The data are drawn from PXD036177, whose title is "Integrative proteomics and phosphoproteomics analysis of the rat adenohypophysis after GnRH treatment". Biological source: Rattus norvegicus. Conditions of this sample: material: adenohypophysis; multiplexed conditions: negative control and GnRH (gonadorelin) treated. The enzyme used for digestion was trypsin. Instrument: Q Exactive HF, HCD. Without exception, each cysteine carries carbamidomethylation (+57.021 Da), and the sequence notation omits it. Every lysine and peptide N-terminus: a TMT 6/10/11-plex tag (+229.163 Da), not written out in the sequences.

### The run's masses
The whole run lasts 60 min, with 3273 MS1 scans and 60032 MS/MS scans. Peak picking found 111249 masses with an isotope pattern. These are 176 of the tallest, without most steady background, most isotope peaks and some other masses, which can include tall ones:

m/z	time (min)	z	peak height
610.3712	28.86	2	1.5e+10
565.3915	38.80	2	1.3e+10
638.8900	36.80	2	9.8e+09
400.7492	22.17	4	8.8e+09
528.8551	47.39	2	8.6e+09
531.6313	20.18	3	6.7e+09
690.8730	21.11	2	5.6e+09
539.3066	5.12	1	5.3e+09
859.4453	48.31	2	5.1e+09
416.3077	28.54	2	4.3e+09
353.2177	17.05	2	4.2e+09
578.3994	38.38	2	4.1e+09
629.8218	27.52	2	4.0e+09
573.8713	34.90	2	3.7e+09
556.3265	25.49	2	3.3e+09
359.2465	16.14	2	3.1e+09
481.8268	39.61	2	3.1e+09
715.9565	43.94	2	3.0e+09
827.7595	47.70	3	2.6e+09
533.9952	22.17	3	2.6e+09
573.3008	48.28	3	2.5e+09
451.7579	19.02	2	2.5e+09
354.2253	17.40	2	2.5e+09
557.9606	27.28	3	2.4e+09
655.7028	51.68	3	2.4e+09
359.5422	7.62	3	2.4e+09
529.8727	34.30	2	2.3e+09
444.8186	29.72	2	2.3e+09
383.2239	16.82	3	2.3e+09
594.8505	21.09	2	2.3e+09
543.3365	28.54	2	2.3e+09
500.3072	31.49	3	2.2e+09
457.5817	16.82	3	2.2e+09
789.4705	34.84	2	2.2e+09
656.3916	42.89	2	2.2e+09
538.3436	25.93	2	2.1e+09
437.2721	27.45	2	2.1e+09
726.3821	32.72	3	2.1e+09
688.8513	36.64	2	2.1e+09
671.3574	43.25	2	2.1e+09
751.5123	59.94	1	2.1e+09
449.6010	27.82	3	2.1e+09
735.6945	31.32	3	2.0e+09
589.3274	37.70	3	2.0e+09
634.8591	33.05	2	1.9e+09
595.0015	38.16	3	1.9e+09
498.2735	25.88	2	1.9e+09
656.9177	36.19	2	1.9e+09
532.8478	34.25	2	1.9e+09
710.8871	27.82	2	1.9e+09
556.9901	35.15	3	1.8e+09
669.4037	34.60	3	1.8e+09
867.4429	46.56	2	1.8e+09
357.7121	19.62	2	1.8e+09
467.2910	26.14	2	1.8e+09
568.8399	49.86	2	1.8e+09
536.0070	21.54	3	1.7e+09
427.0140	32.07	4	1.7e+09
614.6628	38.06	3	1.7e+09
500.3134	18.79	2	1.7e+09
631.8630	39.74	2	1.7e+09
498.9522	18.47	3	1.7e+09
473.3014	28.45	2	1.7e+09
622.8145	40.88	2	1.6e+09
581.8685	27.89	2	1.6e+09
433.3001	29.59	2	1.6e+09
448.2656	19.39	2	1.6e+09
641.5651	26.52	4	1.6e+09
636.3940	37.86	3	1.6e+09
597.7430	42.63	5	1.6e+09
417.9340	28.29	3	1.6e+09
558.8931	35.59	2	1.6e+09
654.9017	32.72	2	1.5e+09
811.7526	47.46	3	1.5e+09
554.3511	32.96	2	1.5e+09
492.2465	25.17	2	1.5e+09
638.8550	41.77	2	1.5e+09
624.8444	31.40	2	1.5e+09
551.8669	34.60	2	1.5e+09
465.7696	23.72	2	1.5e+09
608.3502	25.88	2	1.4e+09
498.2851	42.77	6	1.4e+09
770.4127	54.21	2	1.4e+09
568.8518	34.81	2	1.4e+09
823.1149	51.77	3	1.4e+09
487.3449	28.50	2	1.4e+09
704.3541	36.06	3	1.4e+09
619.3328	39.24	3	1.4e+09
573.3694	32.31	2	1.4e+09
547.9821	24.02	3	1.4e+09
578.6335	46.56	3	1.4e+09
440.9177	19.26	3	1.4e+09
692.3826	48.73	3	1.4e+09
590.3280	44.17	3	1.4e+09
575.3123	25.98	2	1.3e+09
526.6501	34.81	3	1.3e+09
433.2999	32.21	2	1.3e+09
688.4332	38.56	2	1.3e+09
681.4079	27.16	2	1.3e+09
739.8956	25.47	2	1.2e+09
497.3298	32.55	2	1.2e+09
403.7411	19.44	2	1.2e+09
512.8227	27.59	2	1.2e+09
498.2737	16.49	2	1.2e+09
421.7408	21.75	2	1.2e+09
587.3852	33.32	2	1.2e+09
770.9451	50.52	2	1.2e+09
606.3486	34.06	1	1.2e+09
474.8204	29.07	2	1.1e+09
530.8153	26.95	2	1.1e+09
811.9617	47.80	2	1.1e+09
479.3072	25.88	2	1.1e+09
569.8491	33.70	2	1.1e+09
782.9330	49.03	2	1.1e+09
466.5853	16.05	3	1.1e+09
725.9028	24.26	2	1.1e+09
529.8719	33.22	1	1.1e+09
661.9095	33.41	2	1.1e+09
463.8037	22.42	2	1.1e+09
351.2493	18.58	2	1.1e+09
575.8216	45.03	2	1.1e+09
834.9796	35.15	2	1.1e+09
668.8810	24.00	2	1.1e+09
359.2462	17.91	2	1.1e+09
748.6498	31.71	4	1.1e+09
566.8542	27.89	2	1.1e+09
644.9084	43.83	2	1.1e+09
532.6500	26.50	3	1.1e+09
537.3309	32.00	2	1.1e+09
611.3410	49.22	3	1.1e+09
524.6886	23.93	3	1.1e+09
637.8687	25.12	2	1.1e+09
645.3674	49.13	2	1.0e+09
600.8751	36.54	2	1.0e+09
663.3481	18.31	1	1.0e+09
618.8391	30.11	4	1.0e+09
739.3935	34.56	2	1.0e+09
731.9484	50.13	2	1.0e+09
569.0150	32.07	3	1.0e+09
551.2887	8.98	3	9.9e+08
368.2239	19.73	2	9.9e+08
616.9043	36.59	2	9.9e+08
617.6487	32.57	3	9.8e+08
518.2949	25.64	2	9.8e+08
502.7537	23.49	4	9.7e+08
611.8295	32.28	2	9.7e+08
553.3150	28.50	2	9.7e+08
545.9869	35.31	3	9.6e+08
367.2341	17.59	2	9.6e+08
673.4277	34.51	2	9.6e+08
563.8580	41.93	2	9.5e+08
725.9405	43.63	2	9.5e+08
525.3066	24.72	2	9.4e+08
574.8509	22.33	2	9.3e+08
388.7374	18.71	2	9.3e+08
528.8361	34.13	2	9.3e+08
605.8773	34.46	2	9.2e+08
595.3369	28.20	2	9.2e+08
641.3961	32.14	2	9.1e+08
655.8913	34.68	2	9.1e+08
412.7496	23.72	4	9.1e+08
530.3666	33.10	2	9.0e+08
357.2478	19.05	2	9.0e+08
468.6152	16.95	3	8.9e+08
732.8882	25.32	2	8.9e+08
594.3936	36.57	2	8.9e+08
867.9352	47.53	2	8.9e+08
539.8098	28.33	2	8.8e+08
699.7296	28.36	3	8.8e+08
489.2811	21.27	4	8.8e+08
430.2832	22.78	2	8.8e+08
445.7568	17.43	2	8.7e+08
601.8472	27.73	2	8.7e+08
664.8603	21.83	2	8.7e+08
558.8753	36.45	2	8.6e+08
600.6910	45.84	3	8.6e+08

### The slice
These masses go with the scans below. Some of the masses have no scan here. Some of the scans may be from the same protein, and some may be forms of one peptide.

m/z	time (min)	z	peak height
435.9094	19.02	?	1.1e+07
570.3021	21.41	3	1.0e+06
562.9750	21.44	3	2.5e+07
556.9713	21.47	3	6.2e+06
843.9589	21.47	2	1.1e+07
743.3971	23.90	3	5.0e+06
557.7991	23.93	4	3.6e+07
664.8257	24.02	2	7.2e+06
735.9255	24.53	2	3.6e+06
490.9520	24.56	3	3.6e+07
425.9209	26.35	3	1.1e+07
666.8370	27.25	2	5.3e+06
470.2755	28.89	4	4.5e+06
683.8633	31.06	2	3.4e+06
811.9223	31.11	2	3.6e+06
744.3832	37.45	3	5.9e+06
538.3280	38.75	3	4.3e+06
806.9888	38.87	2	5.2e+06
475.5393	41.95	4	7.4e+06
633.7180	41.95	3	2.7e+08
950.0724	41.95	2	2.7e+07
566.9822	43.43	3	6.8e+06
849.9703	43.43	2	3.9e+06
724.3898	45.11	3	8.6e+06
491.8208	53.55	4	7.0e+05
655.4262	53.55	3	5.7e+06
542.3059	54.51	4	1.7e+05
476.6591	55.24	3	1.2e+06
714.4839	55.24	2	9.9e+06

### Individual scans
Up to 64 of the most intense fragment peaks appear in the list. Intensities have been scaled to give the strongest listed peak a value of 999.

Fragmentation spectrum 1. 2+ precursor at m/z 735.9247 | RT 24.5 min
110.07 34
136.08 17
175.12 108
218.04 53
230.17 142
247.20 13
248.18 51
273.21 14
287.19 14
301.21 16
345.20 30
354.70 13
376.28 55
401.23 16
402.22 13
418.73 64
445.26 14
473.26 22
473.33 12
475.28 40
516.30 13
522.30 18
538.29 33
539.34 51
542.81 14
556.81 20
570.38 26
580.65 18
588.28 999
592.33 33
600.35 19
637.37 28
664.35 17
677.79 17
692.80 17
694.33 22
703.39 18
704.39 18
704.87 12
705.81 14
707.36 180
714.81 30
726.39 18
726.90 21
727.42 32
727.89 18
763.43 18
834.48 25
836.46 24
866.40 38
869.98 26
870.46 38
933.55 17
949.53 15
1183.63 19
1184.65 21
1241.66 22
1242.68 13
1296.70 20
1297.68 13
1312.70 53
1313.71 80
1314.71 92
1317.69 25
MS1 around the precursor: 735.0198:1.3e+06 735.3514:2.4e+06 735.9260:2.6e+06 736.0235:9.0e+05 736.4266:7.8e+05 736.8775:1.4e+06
Fragment assignments:
y1 +R 175.12
y4 +YAI 522.30
y6 +QI 763.43
y7 +A 834.48
y8 +V 933.55
y11 +GGH 1184.65
b1 +G 287.19
b3 +GG 401.23
b4 +H 538.29
b5 +V 637.37
b6(2+) +A 354.70
b7 +Q 836.46
b7(2+) 418.73
b8 +I 949.53
b8(2+) 475.28
b9(2+) +Y 556.81
b10 +A 1183.63
b10(2+) 592.33
b11 +I 1296.70
precursor-18(2+) 726.90
precursor-17(2+) 727.42
imm. H 110.07
imm. Y 136.08
whole tag 230.17
Shortlist:
  GGGHVAQIYAIR | very strong
From: Small ribosomal subunit protein uS9 (Rps16, P62250)

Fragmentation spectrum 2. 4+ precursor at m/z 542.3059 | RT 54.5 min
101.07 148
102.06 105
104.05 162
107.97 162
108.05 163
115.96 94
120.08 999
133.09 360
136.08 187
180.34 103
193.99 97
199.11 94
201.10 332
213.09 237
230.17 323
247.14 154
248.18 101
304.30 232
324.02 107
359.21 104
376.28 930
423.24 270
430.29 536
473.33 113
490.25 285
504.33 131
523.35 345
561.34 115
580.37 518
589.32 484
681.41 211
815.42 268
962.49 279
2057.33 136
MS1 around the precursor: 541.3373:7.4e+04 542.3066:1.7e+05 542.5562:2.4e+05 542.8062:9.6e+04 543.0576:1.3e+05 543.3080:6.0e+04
Fragment assignments:
y1 +K 376.28
y2 +F 523.35
y3 +G 580.37
y4 +T 681.41
b1 +E 359.21
b2 +M 490.25
b3 +V 589.32
b5 +PE 815.42
b6 +F 962.49
internal PD 213.09
internal FV 247.14
imm. E 102.06
imm. M 104.05
imm. F 120.08
whole tag 230.17
Shortlist:
  EMVPEFVVPDLTGFK | very strong
From: Large ribosomal subunit protein mL41 (Mrpl41, Q5BJX1)

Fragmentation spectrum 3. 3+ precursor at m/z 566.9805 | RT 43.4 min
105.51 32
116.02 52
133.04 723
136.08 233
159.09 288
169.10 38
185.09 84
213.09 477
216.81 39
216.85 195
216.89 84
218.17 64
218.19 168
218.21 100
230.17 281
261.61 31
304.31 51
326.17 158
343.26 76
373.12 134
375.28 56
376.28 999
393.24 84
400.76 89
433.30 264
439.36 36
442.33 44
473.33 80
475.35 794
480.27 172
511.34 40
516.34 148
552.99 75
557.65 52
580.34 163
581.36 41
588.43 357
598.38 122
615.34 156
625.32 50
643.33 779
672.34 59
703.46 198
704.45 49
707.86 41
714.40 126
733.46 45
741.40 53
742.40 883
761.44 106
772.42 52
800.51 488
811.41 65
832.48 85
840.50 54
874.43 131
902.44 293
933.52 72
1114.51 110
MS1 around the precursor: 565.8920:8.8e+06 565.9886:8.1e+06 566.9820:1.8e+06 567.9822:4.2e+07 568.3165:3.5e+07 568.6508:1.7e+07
Fragment assignments:
y1 +K 376.28
y2 +G 433.30
y3 +M[+15.9949] 580.34
b1 +L 343.26
b3 +PA 511.34
b4 +S 598.38
b5 +Y 761.44
b6 +A 832.48
b7 +T 933.52
y3-64 516.34
imm. Y 136.08
imm. W 159.09
whole tag 230.17
Shortlist:
  LPASYATWM[+15.9949]GK | very strong
From: Xaa-Pro dipeptidase (Pepd, Q5I0D7)

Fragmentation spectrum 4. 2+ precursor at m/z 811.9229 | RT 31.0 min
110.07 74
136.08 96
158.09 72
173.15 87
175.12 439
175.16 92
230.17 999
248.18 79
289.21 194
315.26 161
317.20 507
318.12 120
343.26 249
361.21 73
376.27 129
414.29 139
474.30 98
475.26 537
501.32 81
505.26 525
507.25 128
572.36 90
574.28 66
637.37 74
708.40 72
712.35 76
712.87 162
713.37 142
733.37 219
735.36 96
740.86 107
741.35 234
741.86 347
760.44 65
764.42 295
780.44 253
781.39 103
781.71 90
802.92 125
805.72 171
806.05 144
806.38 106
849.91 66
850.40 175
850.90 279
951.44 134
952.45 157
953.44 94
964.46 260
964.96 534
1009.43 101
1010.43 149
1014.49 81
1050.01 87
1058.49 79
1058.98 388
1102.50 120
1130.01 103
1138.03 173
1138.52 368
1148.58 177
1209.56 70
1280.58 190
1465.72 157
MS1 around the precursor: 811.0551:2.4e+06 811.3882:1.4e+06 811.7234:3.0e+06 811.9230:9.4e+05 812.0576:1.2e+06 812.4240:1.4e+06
Fragment assignments:
y1 +R 175.12
y5 475.26
y9 964.46
y12 +SAS 1209.56
y13 +A 1280.58
b1 +I 343.26
b2 +A 414.29
b3 +S 501.32
b4 +A 572.36
b6 +ST 760.44
b9 +WSD 1148.58
y1-17 158.09
a1 315.26
precursor-18(2+) 802.92
whole tag 230.17
Shortlist:
  IASASTWSDGGSVR | very strong
From: Trinucleotide repeat containing adaptor 6B (Tnrc6b, A0A0G2K6R0)

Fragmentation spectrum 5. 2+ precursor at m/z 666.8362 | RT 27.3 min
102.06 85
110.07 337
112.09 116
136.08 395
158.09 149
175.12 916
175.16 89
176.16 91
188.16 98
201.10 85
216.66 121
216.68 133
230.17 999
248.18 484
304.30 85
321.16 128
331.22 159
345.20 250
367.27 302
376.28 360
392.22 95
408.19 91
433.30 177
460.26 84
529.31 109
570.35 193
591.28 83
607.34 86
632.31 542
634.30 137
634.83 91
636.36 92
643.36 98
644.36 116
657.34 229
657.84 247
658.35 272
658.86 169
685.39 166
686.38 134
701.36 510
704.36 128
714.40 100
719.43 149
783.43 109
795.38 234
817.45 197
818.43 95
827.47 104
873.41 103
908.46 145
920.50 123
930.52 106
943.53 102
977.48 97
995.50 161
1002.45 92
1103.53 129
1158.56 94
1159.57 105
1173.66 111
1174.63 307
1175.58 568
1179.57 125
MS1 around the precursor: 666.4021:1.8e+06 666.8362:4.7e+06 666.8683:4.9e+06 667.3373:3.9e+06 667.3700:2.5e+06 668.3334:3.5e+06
Fragment assignments:
y1 +R 175.12
y5 701.36
y7 +GD 873.41
y8 +E 1002.45
b1 +T 331.22
b2 +E 460.26
b4 +GD 632.31
b5 +Y 795.38
b6 +L 908.46
b7 +S 995.50
b8 +Y 1158.56
y1-17 158.09
y2-17 321.16
y3-17 408.19
b7-18 977.48
precursor-18(2+) 657.84
imm. E 102.06
imm. R-17 112.09
imm. Y 136.08
whole tag 230.17
precursor-18(2+)+i 658.35
b8+i 1159.57
Shortlist:
  TEGDYLSYR | very strong
From: Erbin (Erbin, A0A8I6AE43)
Likely co-fragmented peptide: CSNILLNNR [z=2] - b3 591.28, b4 704.36, b5 817.45, y8 943.53

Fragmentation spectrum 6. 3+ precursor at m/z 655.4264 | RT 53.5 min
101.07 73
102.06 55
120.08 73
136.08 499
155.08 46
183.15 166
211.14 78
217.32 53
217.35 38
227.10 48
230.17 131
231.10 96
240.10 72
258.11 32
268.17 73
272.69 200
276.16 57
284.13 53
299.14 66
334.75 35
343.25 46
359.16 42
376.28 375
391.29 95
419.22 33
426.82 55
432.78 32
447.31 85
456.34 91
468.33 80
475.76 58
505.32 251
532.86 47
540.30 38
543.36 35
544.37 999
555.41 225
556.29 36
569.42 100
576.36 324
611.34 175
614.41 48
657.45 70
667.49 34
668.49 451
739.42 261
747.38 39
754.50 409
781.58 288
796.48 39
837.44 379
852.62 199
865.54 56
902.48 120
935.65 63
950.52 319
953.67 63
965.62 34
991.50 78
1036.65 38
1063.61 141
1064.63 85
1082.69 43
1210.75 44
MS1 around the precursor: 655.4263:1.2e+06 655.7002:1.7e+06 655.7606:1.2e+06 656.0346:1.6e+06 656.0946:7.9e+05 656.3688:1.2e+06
Fragment assignments:
y1 +K 376.28
y2 +A 447.31
y3 +P 544.37
y3(2+) 272.69
y4 +L 657.45
y5 +P 754.50
b1 +L 343.25
b2 +L 456.34
b3 +V 555.41
b4 +I 668.49
b5 +L 781.58
b6 +A 852.62
b7 +T 953.67
b9 +EQ 1210.75
y6-17 865.54
b7-18 935.65
internal PL-28 183.15
internal PL 211.14
internal TE 231.10
internal EQ-18 240.10
internal EQ 258.11
internal TEQ 359.16
imm. Q 101.07
imm. E 102.06
whole tag 230.17
Shortlist:
  LLVILATEQPLPAK | very strong
From: Nucleotide exchange factor SIL1 (Sil1, Q6P6S4)

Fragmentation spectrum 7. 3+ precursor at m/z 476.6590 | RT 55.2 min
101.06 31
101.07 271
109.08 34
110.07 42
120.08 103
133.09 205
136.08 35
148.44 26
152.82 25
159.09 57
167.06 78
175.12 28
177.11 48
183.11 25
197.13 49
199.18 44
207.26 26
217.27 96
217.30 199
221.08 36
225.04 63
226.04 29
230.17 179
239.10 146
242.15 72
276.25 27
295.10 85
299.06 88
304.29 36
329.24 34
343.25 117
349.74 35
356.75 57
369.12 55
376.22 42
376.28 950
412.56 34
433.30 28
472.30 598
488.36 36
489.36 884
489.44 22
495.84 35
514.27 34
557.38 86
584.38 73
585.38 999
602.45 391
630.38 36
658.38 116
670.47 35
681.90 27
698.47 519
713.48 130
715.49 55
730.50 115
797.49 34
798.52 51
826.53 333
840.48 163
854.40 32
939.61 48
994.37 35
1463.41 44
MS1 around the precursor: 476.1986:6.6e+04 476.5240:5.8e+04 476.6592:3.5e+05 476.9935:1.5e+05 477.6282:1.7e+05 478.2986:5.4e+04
Fragment assignments:
y1 +K 376.28
y2 +L 489.36
y3 +L 602.45
y4 +Q 730.50
b1 +L 343.25
b2 +E 472.30
b3 +I 585.38
b4 +L 698.47
b5 +Q 826.53
b6 +L 939.61
y4-17 713.48
a3 557.38
a4 670.47
internal LQ 242.15
imm. Q 101.07
whole tag 230.17
Shortlist:
  LEILQLLK | very strong
From: Interferon stimulated exonuclease gene 20 (Isg20, A0A0G2KA38)

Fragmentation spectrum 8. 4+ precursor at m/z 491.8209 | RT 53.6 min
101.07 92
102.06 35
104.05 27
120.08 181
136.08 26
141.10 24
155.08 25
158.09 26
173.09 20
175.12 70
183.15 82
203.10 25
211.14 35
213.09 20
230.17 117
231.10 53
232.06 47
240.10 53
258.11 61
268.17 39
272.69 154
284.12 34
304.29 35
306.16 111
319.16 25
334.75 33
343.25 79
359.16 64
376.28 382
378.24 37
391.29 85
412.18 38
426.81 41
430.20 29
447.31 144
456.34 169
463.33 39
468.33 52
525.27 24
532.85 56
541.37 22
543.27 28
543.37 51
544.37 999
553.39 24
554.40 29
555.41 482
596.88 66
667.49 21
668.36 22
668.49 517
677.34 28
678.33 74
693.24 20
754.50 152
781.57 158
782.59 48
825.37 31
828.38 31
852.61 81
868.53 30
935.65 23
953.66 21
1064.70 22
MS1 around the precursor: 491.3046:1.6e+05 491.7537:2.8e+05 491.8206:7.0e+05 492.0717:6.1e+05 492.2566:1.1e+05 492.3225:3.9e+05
Same neutral mass as scan 6, at another charge and at about the same time. Recurring here: scan 6's b5, b6, b7, y1, y2, y3, y3(2+) and y5.
Fragment assignments:
y1 +K 376.28
y2 +A 447.31
y3 +P 544.37
y3(2+) 272.69
y5 +PL 754.50
b1 +L 343.25
b2 +L 456.34
b3 +V 555.41
b4 +I 668.49
b5 +L 781.57
b6 +A 852.61
b7 +T 953.66
b7-18 935.65
b8-18 1064.70
internal AT-18 155.08
internal AT 173.09
internal PL-28 183.15
internal TE-28 203.10
internal PL 211.14
internal TE-18 213.09
internal TE 231.10
internal EQ-18 240.10
internal EQ 258.11
internal TEQ 359.16
internal ATEQ 430.20
imm. Q 101.07
imm. E 102.06
whole tag 230.17
Shortlist:
  LLVILATEQPLPAK | very strong
From: Nucleotide exchange factor SIL1 (Sil1, Q6P6S4)

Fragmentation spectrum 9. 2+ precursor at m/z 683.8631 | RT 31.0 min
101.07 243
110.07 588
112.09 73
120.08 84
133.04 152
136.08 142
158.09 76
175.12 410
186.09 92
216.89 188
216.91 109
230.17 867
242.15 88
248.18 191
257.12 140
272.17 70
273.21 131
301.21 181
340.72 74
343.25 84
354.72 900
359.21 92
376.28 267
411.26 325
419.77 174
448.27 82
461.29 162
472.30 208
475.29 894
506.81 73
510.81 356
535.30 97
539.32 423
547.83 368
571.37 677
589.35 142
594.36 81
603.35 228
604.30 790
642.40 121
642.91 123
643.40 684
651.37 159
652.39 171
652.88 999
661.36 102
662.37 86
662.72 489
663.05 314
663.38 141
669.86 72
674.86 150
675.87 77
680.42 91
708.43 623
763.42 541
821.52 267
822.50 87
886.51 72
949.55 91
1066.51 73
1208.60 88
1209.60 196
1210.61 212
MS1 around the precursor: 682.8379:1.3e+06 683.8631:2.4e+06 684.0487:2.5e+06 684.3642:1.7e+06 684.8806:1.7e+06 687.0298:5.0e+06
Fragment assignments:
y1 +R 175.12
y6 604.30
y10 1066.51
b1 +A 301.21
b2 +F 448.27
b3 +S 535.30
b5 +ID 763.42
y1-17 158.09
a1 273.21
precursor-18(2+) 674.86
imm. R-17 112.09
imm. F 120.08
whole tag 230.17
Shortlist:
  AFSIDGPSTSR | very strong
From: Erbin (Erbin, A0A8I6AE43)

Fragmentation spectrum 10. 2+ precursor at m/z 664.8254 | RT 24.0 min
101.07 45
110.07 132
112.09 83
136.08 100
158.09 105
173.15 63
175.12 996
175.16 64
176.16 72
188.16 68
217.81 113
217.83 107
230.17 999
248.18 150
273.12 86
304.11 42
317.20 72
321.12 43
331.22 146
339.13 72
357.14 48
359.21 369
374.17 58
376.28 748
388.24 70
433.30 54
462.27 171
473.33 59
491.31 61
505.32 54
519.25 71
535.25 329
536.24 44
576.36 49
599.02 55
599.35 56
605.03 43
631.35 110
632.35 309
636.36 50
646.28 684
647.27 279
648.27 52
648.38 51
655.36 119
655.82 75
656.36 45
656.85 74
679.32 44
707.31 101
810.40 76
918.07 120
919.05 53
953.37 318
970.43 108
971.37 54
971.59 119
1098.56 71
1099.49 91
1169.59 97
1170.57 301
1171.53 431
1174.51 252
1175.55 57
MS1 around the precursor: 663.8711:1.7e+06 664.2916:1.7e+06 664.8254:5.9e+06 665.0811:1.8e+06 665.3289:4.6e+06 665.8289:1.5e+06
Fragment assignments:
y1 +K 376.28
y2 +D 491.31
y5 +GMM 810.40
y6 +C 970.43
b1 +E 359.21
b2 +C 519.25
b4 +GM 707.31
b6 +MD 953.37
a1 331.22
precursor-18(2+) 655.82
whole tag 230.17
Shortlist:
  ECGMMDK | very strong
From: Phosducin-like protein (Pdcl, Q63737)

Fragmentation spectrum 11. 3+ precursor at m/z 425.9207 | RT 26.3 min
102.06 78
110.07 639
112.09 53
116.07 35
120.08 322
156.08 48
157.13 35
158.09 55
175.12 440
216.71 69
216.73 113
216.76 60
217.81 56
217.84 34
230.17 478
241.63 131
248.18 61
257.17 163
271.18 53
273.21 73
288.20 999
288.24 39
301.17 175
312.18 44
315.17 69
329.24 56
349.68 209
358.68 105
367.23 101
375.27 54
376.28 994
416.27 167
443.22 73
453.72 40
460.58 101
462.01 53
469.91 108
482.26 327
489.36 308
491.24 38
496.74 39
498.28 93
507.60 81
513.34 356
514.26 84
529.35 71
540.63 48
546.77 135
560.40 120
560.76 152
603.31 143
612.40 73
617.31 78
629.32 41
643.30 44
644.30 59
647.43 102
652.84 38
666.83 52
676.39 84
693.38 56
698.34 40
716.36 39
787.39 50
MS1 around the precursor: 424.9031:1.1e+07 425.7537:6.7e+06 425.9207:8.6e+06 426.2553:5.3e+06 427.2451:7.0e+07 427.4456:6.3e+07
Fragment assignments:
y1 +K 376.28
y2 +L 489.36
y3 +A 560.40
y4 +S 647.43
b1 +H 367.23
b2 +D 482.26
b2(2+) 241.63
b3 +F 629.32
b3(2+) 315.17
b4 +S 716.36
b4(2+) 358.68
b5 +A 787.39
b4-18 698.34
b4-18(2+) 349.68
imm. H 110.07
imm. F 120.08
whole tag 230.17
Shortlist:
  HDFSALK | very strong
From: Interferon stimulated exonuclease gene 20 (Isg20, A0A0G2KA38)
Likely co-fragmented peptide: VSITEAMHR [z=3] - y1 175.12, y2 312.18, b2 416.27, y3 443.22, y4 514.26, b3 529.35, y5 643.30

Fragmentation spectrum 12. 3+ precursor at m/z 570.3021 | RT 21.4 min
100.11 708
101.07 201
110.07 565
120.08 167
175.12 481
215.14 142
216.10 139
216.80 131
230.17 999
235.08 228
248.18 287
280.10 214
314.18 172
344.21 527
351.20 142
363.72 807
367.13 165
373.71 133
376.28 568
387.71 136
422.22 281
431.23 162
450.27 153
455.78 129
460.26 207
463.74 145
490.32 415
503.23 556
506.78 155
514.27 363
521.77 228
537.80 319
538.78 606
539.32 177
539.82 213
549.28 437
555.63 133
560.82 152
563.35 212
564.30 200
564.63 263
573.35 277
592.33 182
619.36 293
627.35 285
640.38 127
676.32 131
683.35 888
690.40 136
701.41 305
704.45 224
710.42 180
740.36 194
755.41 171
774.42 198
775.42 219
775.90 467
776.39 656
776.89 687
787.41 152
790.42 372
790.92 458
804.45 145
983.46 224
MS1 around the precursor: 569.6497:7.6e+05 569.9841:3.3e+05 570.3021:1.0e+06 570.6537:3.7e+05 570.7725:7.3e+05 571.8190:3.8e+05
Fragment assignments:
y1 +K 376.28
y5 704.45
y8(2+) +NSD[+21.9819] 521.77
y11(2+) +PPE 683.35
b1 +N 344.21
precursor-18(3+) 564.30
precursor-17(3+) 564.63
whole tag 230.17
Shortlist:
  NPPENSDIGTGK, carrying a sodium ion in place of a proton (+21.982 Da) at an undetermined site | very weak
From: Eukaryotic translation initiation factor 5 (Eif5, Q07205), if the peptide is right

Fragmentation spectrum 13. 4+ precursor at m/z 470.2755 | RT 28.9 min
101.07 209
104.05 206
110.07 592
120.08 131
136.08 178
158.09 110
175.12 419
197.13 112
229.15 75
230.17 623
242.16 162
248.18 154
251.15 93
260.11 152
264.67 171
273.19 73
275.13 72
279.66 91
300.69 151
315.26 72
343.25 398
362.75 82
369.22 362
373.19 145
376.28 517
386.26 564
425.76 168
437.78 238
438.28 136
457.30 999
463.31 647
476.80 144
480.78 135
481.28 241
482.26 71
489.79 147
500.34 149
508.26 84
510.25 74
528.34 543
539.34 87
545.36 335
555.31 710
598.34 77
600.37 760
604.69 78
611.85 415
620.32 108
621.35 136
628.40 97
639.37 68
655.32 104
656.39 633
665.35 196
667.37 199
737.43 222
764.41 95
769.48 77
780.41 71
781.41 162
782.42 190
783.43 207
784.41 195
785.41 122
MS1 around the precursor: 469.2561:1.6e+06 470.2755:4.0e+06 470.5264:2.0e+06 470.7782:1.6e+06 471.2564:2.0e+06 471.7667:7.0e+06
Fragment assignments:
y1 +K 376.28
y2 +S 463.31
y3 +H 600.37
y3(2+) 300.69
y4 +H 737.43
y4(2+) 369.22
y5(2+) +L 425.76
y6(2+) +Q 489.79
y7(2+) +M 555.31
y8(2+) +I 611.85
b1 +I 343.25
b2 +N 457.30
b3 +A 528.34
b4 +Q 656.39
b5 +I 769.48
y6-18(2+) 480.78
y6-17(2+) 481.28
y9-17(2+) 667.37
b4-17 639.37
a1 315.26
a3 500.34
a4 628.40
internal LH 251.15
internal MQ 260.11
internal HH 275.13
internal QIM 373.19
internal MQLH 510.25
imm. Q 101.07
imm. M 104.05
imm. H 110.07
whole tag 230.17
Shortlist:
  INAQIMQLHHSK | very strong
From: Superoxide dismutase [Mn], mitochondrial (Sod2, P07895)

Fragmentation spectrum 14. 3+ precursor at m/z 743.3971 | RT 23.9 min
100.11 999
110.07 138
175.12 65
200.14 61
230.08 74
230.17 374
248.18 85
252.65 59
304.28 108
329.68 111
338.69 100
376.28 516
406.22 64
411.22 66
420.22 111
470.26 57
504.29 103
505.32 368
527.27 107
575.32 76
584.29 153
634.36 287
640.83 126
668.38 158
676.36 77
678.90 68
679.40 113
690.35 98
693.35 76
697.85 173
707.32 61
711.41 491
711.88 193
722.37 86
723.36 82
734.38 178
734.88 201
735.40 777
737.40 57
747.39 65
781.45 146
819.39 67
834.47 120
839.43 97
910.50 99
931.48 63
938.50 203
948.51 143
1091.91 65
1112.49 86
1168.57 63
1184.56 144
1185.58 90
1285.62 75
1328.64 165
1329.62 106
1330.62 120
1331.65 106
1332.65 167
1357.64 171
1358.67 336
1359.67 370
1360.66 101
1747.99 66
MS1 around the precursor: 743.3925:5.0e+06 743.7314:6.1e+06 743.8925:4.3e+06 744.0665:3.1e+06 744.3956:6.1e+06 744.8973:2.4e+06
Fragment assignments:
y1 +K 376.28
y2 +E 505.32
y3 +E 634.36
y4 +T 735.40
y5 +V 834.47
y6 +N 948.51
y14(2+) 931.48
b2 +HH 504.29
b2(2+) 252.65
b3 +A 575.32
b4 +T 676.36
b4(2+) 338.69
b5 +Y 839.43
b5(2+) 420.22
b6 +V 938.50
b7(2+) +N[+0.9840] 527.27
b8(2+) +N 584.29
b9(2+) +L 640.83
b10(2+) +N 697.85
b11(2+) +V 747.39
b4-18(2+) 329.68
b5-18(2+) 411.22
a6 910.50
precursor-18(3+) 737.40
imm. H 110.07
whole tag 230.17
Shortlist:
  HHATYVN[+0.9840]NLNVTEEK | strong
  HHATYVNN[+0.9840]LNVTEEK | very weak
The doubt is over which residue is modified.
From: Superoxide dismutase [Mn], mitochondrial (Sod2, P07895)

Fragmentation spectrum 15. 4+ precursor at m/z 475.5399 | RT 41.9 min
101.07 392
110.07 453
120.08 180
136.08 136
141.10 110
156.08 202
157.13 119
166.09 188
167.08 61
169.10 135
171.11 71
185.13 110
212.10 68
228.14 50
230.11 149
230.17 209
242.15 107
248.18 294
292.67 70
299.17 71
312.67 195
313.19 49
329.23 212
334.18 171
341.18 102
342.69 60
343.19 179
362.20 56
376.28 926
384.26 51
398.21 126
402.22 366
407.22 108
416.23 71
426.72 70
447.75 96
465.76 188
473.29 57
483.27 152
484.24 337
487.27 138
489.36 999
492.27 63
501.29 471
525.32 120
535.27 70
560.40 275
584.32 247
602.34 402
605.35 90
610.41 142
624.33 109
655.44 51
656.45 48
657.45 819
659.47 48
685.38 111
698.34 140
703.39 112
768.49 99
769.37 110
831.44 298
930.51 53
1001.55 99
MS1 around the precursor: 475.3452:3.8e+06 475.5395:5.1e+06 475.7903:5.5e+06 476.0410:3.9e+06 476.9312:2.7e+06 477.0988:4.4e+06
Fragment assignments:
y1 +K 376.28
y2 +L 489.36
y3 +A 560.40
y4 +P 657.45
y4(2+) 329.23
b2 +GD 402.22
b3 +V 501.29
b4 +T 602.34
b5 +T 703.39
b6 +Q 831.44
b7 +V 930.51
b8 +A 1001.55
y5-17 768.49
b4-18 584.32
b5-18 685.38
a3 473.29
internal PA-28 141.10
internal AL-28 157.13
internal PA 169.10
internal VA 171.11
internal AL 185.13
internal TQ-18 212.10
internal QV 228.14
internal TQ 230.11
internal LQ 242.15
internal QVA 299.17
internal ALQ 313.19
imm. Q 101.07
whole tag 230.17
Shortlist:
  GDVTTQVALQPALK | very strong
From: Superoxide dismutase [Mn], mitochondrial (Sod2, P07895)

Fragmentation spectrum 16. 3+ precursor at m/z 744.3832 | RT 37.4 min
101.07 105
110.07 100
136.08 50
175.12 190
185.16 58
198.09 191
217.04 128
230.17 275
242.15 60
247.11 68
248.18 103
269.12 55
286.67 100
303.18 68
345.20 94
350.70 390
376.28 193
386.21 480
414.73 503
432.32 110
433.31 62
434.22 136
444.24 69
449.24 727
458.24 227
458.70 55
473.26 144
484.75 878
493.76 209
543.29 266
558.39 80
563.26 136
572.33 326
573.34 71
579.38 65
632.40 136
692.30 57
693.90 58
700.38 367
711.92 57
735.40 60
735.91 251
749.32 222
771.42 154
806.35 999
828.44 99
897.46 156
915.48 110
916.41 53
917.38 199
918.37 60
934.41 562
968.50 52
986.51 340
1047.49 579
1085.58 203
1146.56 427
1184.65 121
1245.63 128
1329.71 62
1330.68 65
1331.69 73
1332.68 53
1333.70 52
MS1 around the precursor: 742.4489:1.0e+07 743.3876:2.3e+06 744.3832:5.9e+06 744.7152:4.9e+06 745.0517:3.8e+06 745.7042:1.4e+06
Fragment assignments:
y1 +R 175.12
y2 +Q 303.18
y3 +M 434.22
y4 +E 563.26
y5 +E 692.30
y6 +G 749.32
y7 +G 806.35
y8 +Q 934.41
y9 +L 1047.49
y10 +V 1146.56
y11 +V 1245.63
b1 +N[+0.9840] 345.20
b3 +GA 473.26
b4 +V 572.33
b5 +Q 700.38
b6 +A 771.42
b7 +G 828.44
b8 +S 915.48
b9 +A 986.51
b10 +V 1085.58
b11 +V 1184.65
y8-18 916.41
y8-17 917.38
y8-18(2+) 458.70
b8-18 897.46
b9-18 968.50
internal LQ 242.15
imm. Q 101.07
whole tag 230.17
Shortlist:
  N[+0.9840]GAVQAGSAVVLQGGEEMQR | very strong
From: Xaa-Pro dipeptidase (Pepd, Q5I0D7)

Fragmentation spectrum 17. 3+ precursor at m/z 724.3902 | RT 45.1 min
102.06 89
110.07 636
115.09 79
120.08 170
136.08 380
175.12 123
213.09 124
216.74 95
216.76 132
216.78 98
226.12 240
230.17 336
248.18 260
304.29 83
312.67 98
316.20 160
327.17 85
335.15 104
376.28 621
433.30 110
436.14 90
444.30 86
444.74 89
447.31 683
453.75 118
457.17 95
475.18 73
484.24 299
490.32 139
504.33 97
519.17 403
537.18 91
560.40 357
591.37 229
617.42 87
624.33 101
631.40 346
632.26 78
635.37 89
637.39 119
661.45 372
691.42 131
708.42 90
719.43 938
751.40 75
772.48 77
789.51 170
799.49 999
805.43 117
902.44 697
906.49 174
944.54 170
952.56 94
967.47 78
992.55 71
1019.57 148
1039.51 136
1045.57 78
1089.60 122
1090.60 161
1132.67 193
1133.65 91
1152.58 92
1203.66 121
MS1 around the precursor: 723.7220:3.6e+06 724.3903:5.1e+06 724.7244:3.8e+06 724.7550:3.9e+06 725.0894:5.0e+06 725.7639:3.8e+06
Fragment assignments:
y1 +R 175.12
y2 +C 335.15
y7 902.44
y8 +H 1039.51
y9 +L 1152.58
b5 805.43
b6 +T 906.49
b7 +I 1019.57
b8 +L 1132.67
b9(2+) +H 635.37
y10-18(2+) 624.33
imm. E 102.06
imm. H 110.07
imm. F 120.08
whole tag 230.17
Shortlist:
  FTVNNTILHPEIVECR | strong
From: Xaa-Pro dipeptidase (Pepd, Q5I0D7)

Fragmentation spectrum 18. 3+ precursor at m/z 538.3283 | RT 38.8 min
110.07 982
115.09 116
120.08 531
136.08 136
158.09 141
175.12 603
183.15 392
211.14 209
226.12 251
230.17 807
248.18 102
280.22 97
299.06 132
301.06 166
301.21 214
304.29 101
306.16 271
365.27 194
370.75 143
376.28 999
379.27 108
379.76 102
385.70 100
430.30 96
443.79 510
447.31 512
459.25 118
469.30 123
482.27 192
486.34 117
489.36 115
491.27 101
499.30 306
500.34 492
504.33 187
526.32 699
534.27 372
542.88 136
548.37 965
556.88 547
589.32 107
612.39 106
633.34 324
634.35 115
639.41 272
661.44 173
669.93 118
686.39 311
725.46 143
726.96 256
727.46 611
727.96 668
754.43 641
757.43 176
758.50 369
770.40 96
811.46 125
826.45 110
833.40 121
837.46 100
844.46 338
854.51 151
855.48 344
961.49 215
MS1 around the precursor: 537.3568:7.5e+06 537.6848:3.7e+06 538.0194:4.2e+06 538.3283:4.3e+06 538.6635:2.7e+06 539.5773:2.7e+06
Fragment assignments:
y1 +K 376.28
y2 +A 447.31
y3 +T 548.37
y4 +L 661.44
y5 +P 758.50
y5(2+) 379.76
b1 +A 301.21
b3 +PA 469.30
b4 +G 526.32
b5 +I 639.41
b6 +D 754.43
b7 +T 855.48
y5-18(2+) 370.75
b7-18 837.46
internal PAG 226.12
whole tag 230.17
Shortlist:
  APAGIDTPLTAK | very strong
From: Large ribosomal subunit protein mL41 (Mrpl41, Q5BJX1)
Likely co-fragmented peptide: VLEDASHVVEMR [z=3] - y1 175.12, y2 306.16, y4 534.27, b4 686.39, b5 757.43, y6 770.40, b6 844.46

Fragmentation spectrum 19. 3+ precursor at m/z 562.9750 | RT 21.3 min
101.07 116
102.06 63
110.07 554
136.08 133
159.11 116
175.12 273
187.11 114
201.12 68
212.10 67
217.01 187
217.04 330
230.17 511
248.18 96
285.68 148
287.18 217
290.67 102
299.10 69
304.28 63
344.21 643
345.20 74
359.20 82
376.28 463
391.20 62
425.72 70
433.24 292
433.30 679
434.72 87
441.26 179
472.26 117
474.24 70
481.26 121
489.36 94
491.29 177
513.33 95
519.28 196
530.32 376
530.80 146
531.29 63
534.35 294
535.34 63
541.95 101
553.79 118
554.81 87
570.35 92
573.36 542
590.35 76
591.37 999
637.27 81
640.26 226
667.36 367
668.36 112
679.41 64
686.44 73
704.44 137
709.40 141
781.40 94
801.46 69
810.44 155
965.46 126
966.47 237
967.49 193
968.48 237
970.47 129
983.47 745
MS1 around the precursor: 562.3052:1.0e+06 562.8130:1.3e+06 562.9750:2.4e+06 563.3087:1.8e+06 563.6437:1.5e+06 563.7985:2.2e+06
Fragment assignments:
y1 +K 376.28
y2 +G 433.30
y3 +T 534.35
y4 +G 591.37
y5 +I 704.44
b1 +N 344.21
b2 +P 441.26
b4 +PE 667.36
b5 +N 781.40
b7 +SD 983.47
y4-18 573.36
y4-18(2+) 287.18
y5-18 686.44
y6-18 801.46
b7-18 965.46
internal PPENSD 640.26
imm. E 102.06
whole tag 230.17
Shortlist:
  NPPENSDIGTGK | very strong
From: Eukaryotic translation initiation factor 5 (Eif5, Q07205)

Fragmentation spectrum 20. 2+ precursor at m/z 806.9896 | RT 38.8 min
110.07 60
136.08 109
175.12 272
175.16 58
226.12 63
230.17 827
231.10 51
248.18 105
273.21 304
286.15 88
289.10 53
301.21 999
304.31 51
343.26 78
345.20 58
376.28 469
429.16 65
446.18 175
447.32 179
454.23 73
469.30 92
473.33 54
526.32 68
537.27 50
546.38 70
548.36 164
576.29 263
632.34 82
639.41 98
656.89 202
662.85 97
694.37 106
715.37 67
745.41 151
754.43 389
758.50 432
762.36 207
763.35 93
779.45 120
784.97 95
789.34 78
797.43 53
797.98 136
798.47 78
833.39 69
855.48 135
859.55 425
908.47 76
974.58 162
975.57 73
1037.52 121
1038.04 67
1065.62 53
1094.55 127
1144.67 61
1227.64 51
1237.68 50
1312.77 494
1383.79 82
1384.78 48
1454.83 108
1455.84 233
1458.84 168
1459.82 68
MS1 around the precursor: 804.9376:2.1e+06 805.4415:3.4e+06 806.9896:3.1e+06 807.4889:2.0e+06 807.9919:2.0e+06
Same neutral mass as scan 18, at another charge and at about the same time. Recurring here: that scan's b4, b5, b6, b7, y1, y2, y3 and y5.
Fragment assignments:
y1 +K 376.28
y2 +A 447.32
y3 +T 548.36
y5 +PL 758.50
y6 +T 859.55
y7 +D 974.58
y9 +GI 1144.67
y11 +PA 1312.77
y11(2+) 656.89
b1 +A 301.21
b3 +PA 469.30
b4 +G 526.32
b5 +I 639.41
b6 +D 754.43
b7 +T 855.48
b9 +PL 1065.62
a1 273.21
precursor-18(2+) 797.98
precursor-17(2+) 798.47
internal PAG 226.12
internal PAGID 454.23
whole tag 230.17
Shortlist:
  APAGIDTPLTAK | very strong
From: Large ribosomal subunit protein mL41 (Mrpl41, Q5BJX1)

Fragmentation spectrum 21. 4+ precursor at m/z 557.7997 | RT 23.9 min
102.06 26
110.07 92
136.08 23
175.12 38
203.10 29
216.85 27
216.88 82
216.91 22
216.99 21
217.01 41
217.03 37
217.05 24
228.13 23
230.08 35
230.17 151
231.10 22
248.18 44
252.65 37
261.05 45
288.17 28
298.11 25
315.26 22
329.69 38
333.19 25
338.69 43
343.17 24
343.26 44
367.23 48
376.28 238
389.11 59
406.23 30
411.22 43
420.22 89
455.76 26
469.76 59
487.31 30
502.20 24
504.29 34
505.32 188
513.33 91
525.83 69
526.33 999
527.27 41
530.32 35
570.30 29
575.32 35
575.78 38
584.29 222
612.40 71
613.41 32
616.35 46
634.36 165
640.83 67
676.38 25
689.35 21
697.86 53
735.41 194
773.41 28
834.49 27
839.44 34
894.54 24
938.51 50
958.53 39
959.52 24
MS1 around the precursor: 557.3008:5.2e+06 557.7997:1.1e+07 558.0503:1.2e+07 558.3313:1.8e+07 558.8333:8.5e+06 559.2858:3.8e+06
The same neutral mass as scan 14, at another charge and at about the same time. Recurring here: that scan's b7(2+), b8(2+), b9(2+), b10(2+), y1, y2, y3 and y4.
Fragment assignments:
y1 +K 376.28
y2 +E 505.32
y3 +E 634.36
y4 +T 735.41
b1 +H 367.23
b2 +H 504.29
b2(2+) 252.65
b3 +A 575.32
b3(2+) 288.17
b4 +T 676.38
b4(2+) 338.69
b5 +Y 839.44
b5(2+) 420.22
b6 +V 938.51
b6(2+) 469.76
b7(2+) +N[+0.9840] 527.27
b8(2+) +N 584.29
b9(2+) +L 640.83
b10(2+) +N 697.86
y2-18 487.31
y3-18 616.35
b4-18(2+) 329.69
b5-18(2+) 411.22
b8-17(2+) 575.78
internal TE-28 203.10
internal NL 228.13
internal N[+0.9840]N 230.08
internal TE 231.10
imm. E 102.06
imm. H 110.07
imm. Y 136.08
whole tag 230.17
Shortlist:
  HHATYVN[+0.9840]NLNVTEEK | moderate
  HHATYVNN[+0.9840]LNVTEEK | very weak
The doubt is over which residue is modified.
From: Superoxide dismutase [Mn], mitochondrial (Sod2, P07895)

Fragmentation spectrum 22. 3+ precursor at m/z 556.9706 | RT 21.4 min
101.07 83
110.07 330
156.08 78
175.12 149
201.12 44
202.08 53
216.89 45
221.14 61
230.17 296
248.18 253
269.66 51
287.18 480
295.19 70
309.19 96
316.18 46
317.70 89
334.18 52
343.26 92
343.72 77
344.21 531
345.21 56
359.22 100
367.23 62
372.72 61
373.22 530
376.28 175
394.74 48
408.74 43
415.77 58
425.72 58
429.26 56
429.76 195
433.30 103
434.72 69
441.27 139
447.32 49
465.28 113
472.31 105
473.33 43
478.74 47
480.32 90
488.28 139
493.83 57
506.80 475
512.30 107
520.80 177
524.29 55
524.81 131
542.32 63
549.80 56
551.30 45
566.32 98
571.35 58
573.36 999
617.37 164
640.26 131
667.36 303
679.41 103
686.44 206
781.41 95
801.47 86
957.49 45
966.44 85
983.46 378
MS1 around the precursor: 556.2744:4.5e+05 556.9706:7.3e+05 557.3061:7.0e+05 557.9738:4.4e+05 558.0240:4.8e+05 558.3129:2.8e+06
Against scan 19, this peptide measures about 18.01 Da lighter. Shared peaks include that scan's b1, b2, b4, b5, b7, y1 and y2. Shifted by that mass: scan 19's y4 to 573.36, y5 to 686.44.
Fragment assignments:
y1 +K 376.28
y2 +G 433.30
y4 +GT[-18.0106] 573.36
y4(2+) 287.18
y5 +I 686.44
y5(2+) 343.72
y6 +D 801.47
b1 +N 344.21
b2 +P 441.27
b4 +PE 667.36
b5 +N 781.41
b7 +SD 983.46
b7-17 966.44
precursor-17(3+) 551.30
internal NS 202.08
internal PPENSD 640.26
whole tag 230.17
Shortlist:
  NPPENSDIGT[-18.0106]GK | strong
From: Eukaryotic translation initiation factor 5 (Eif5, Q07205)

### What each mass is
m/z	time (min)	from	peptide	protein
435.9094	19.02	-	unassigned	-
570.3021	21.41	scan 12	NPPENSDIGTGK with a sodium ion in place of a proton (+21.982 Da) (unlocalised) (only a guess)	Eif5, if the peptide is right
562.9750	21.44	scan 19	NPPENSDIGTGK	Eif5
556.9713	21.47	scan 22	NPPENSDIGT[-18.0106]GK	Eif5
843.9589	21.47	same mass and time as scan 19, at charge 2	NPPENSDIGTGK	Eif5
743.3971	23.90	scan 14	HHATYVN[+0.9840]NLNVTEEK (site uncertain)	Sod2
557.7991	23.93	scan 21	HHATYVN[+0.9840]NLNVTEEK (site uncertain)	Sod2
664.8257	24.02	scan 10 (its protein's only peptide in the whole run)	ECGMMDK	Pdcl (rests on one peptide)
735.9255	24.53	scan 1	GGGHVAQIYAIR	Rps16
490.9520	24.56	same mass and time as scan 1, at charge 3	GGGHVAQIYAIR	Rps16
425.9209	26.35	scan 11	HDFSALK	Isg20
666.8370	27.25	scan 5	TEGDYLSYR	Erbin
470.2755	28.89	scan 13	INAQIMQLHHSK	Sod2
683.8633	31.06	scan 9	AFSIDGPSTSR	Erbin
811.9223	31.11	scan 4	IASASTWSDGGSVR	Tnrc6b
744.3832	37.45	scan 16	N[+0.9840]GAVQAGSAVVLQGGEEMQR	Pepd
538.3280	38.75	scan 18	APAGIDTPLTAK	Mrpl41
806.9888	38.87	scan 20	APAGIDTPLTAK	Mrpl41
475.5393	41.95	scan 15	GDVTTQVALQPALK	Sod2
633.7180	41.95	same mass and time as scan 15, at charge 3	GDVTTQVALQPALK	Sod2
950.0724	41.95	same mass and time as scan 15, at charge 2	GDVTTQVALQPALK	Sod2
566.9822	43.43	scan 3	LPASYATWM[+15.9949]GK	Pepd
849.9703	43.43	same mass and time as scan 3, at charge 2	LPASYATWM[+15.9949]GK	Pepd
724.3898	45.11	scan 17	FTVNNTILHPEIVECR	Pepd
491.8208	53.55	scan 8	LLVILATEQPLPAK	Sil1
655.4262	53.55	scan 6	LLVILATEQPLPAK	Sil1
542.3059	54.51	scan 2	EMVPEFVVPDLTGFK	Mrpl41
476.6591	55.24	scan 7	LEILQLLK	Isg20
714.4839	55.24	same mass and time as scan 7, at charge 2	LEILQLLK	Isg20

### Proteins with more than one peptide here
- Scans 2, 18 and 20: 2 peptides of Large ribosomal subunit protein mL41 (Mrpl41, Q5BJX1). These scans cover residues 52-66 and 75-86 of its 134 residues.
- Scans 3, 16 and 17: 3 peptides of Xaa-Pro dipeptidase (Pepd, Q5I0D7). These scans cover residues 37-56, 100-110 and 169-184 of its 492 residues.
- Scans 5 and 9: 2 peptides of Erbin (Erbin, A0A8I6AE43). These scans cover residues 1094-1102 and 1124-1134 of its 1451 residues.
- Scans 7 and 11: 2 peptides of Interferon stimulated exonuclease gene 20 (Isg20, A0A0G2KA38). These scans cover residues 85-92 and 103-109 of its 191 residues.
- Scans 13, 14, 15 and 21: 3 peptides of Superoxide dismutase [Mn], mitochondrial (Sod2, P07895). These scans cover residues 42-68 and 76-89 of its 222 residues.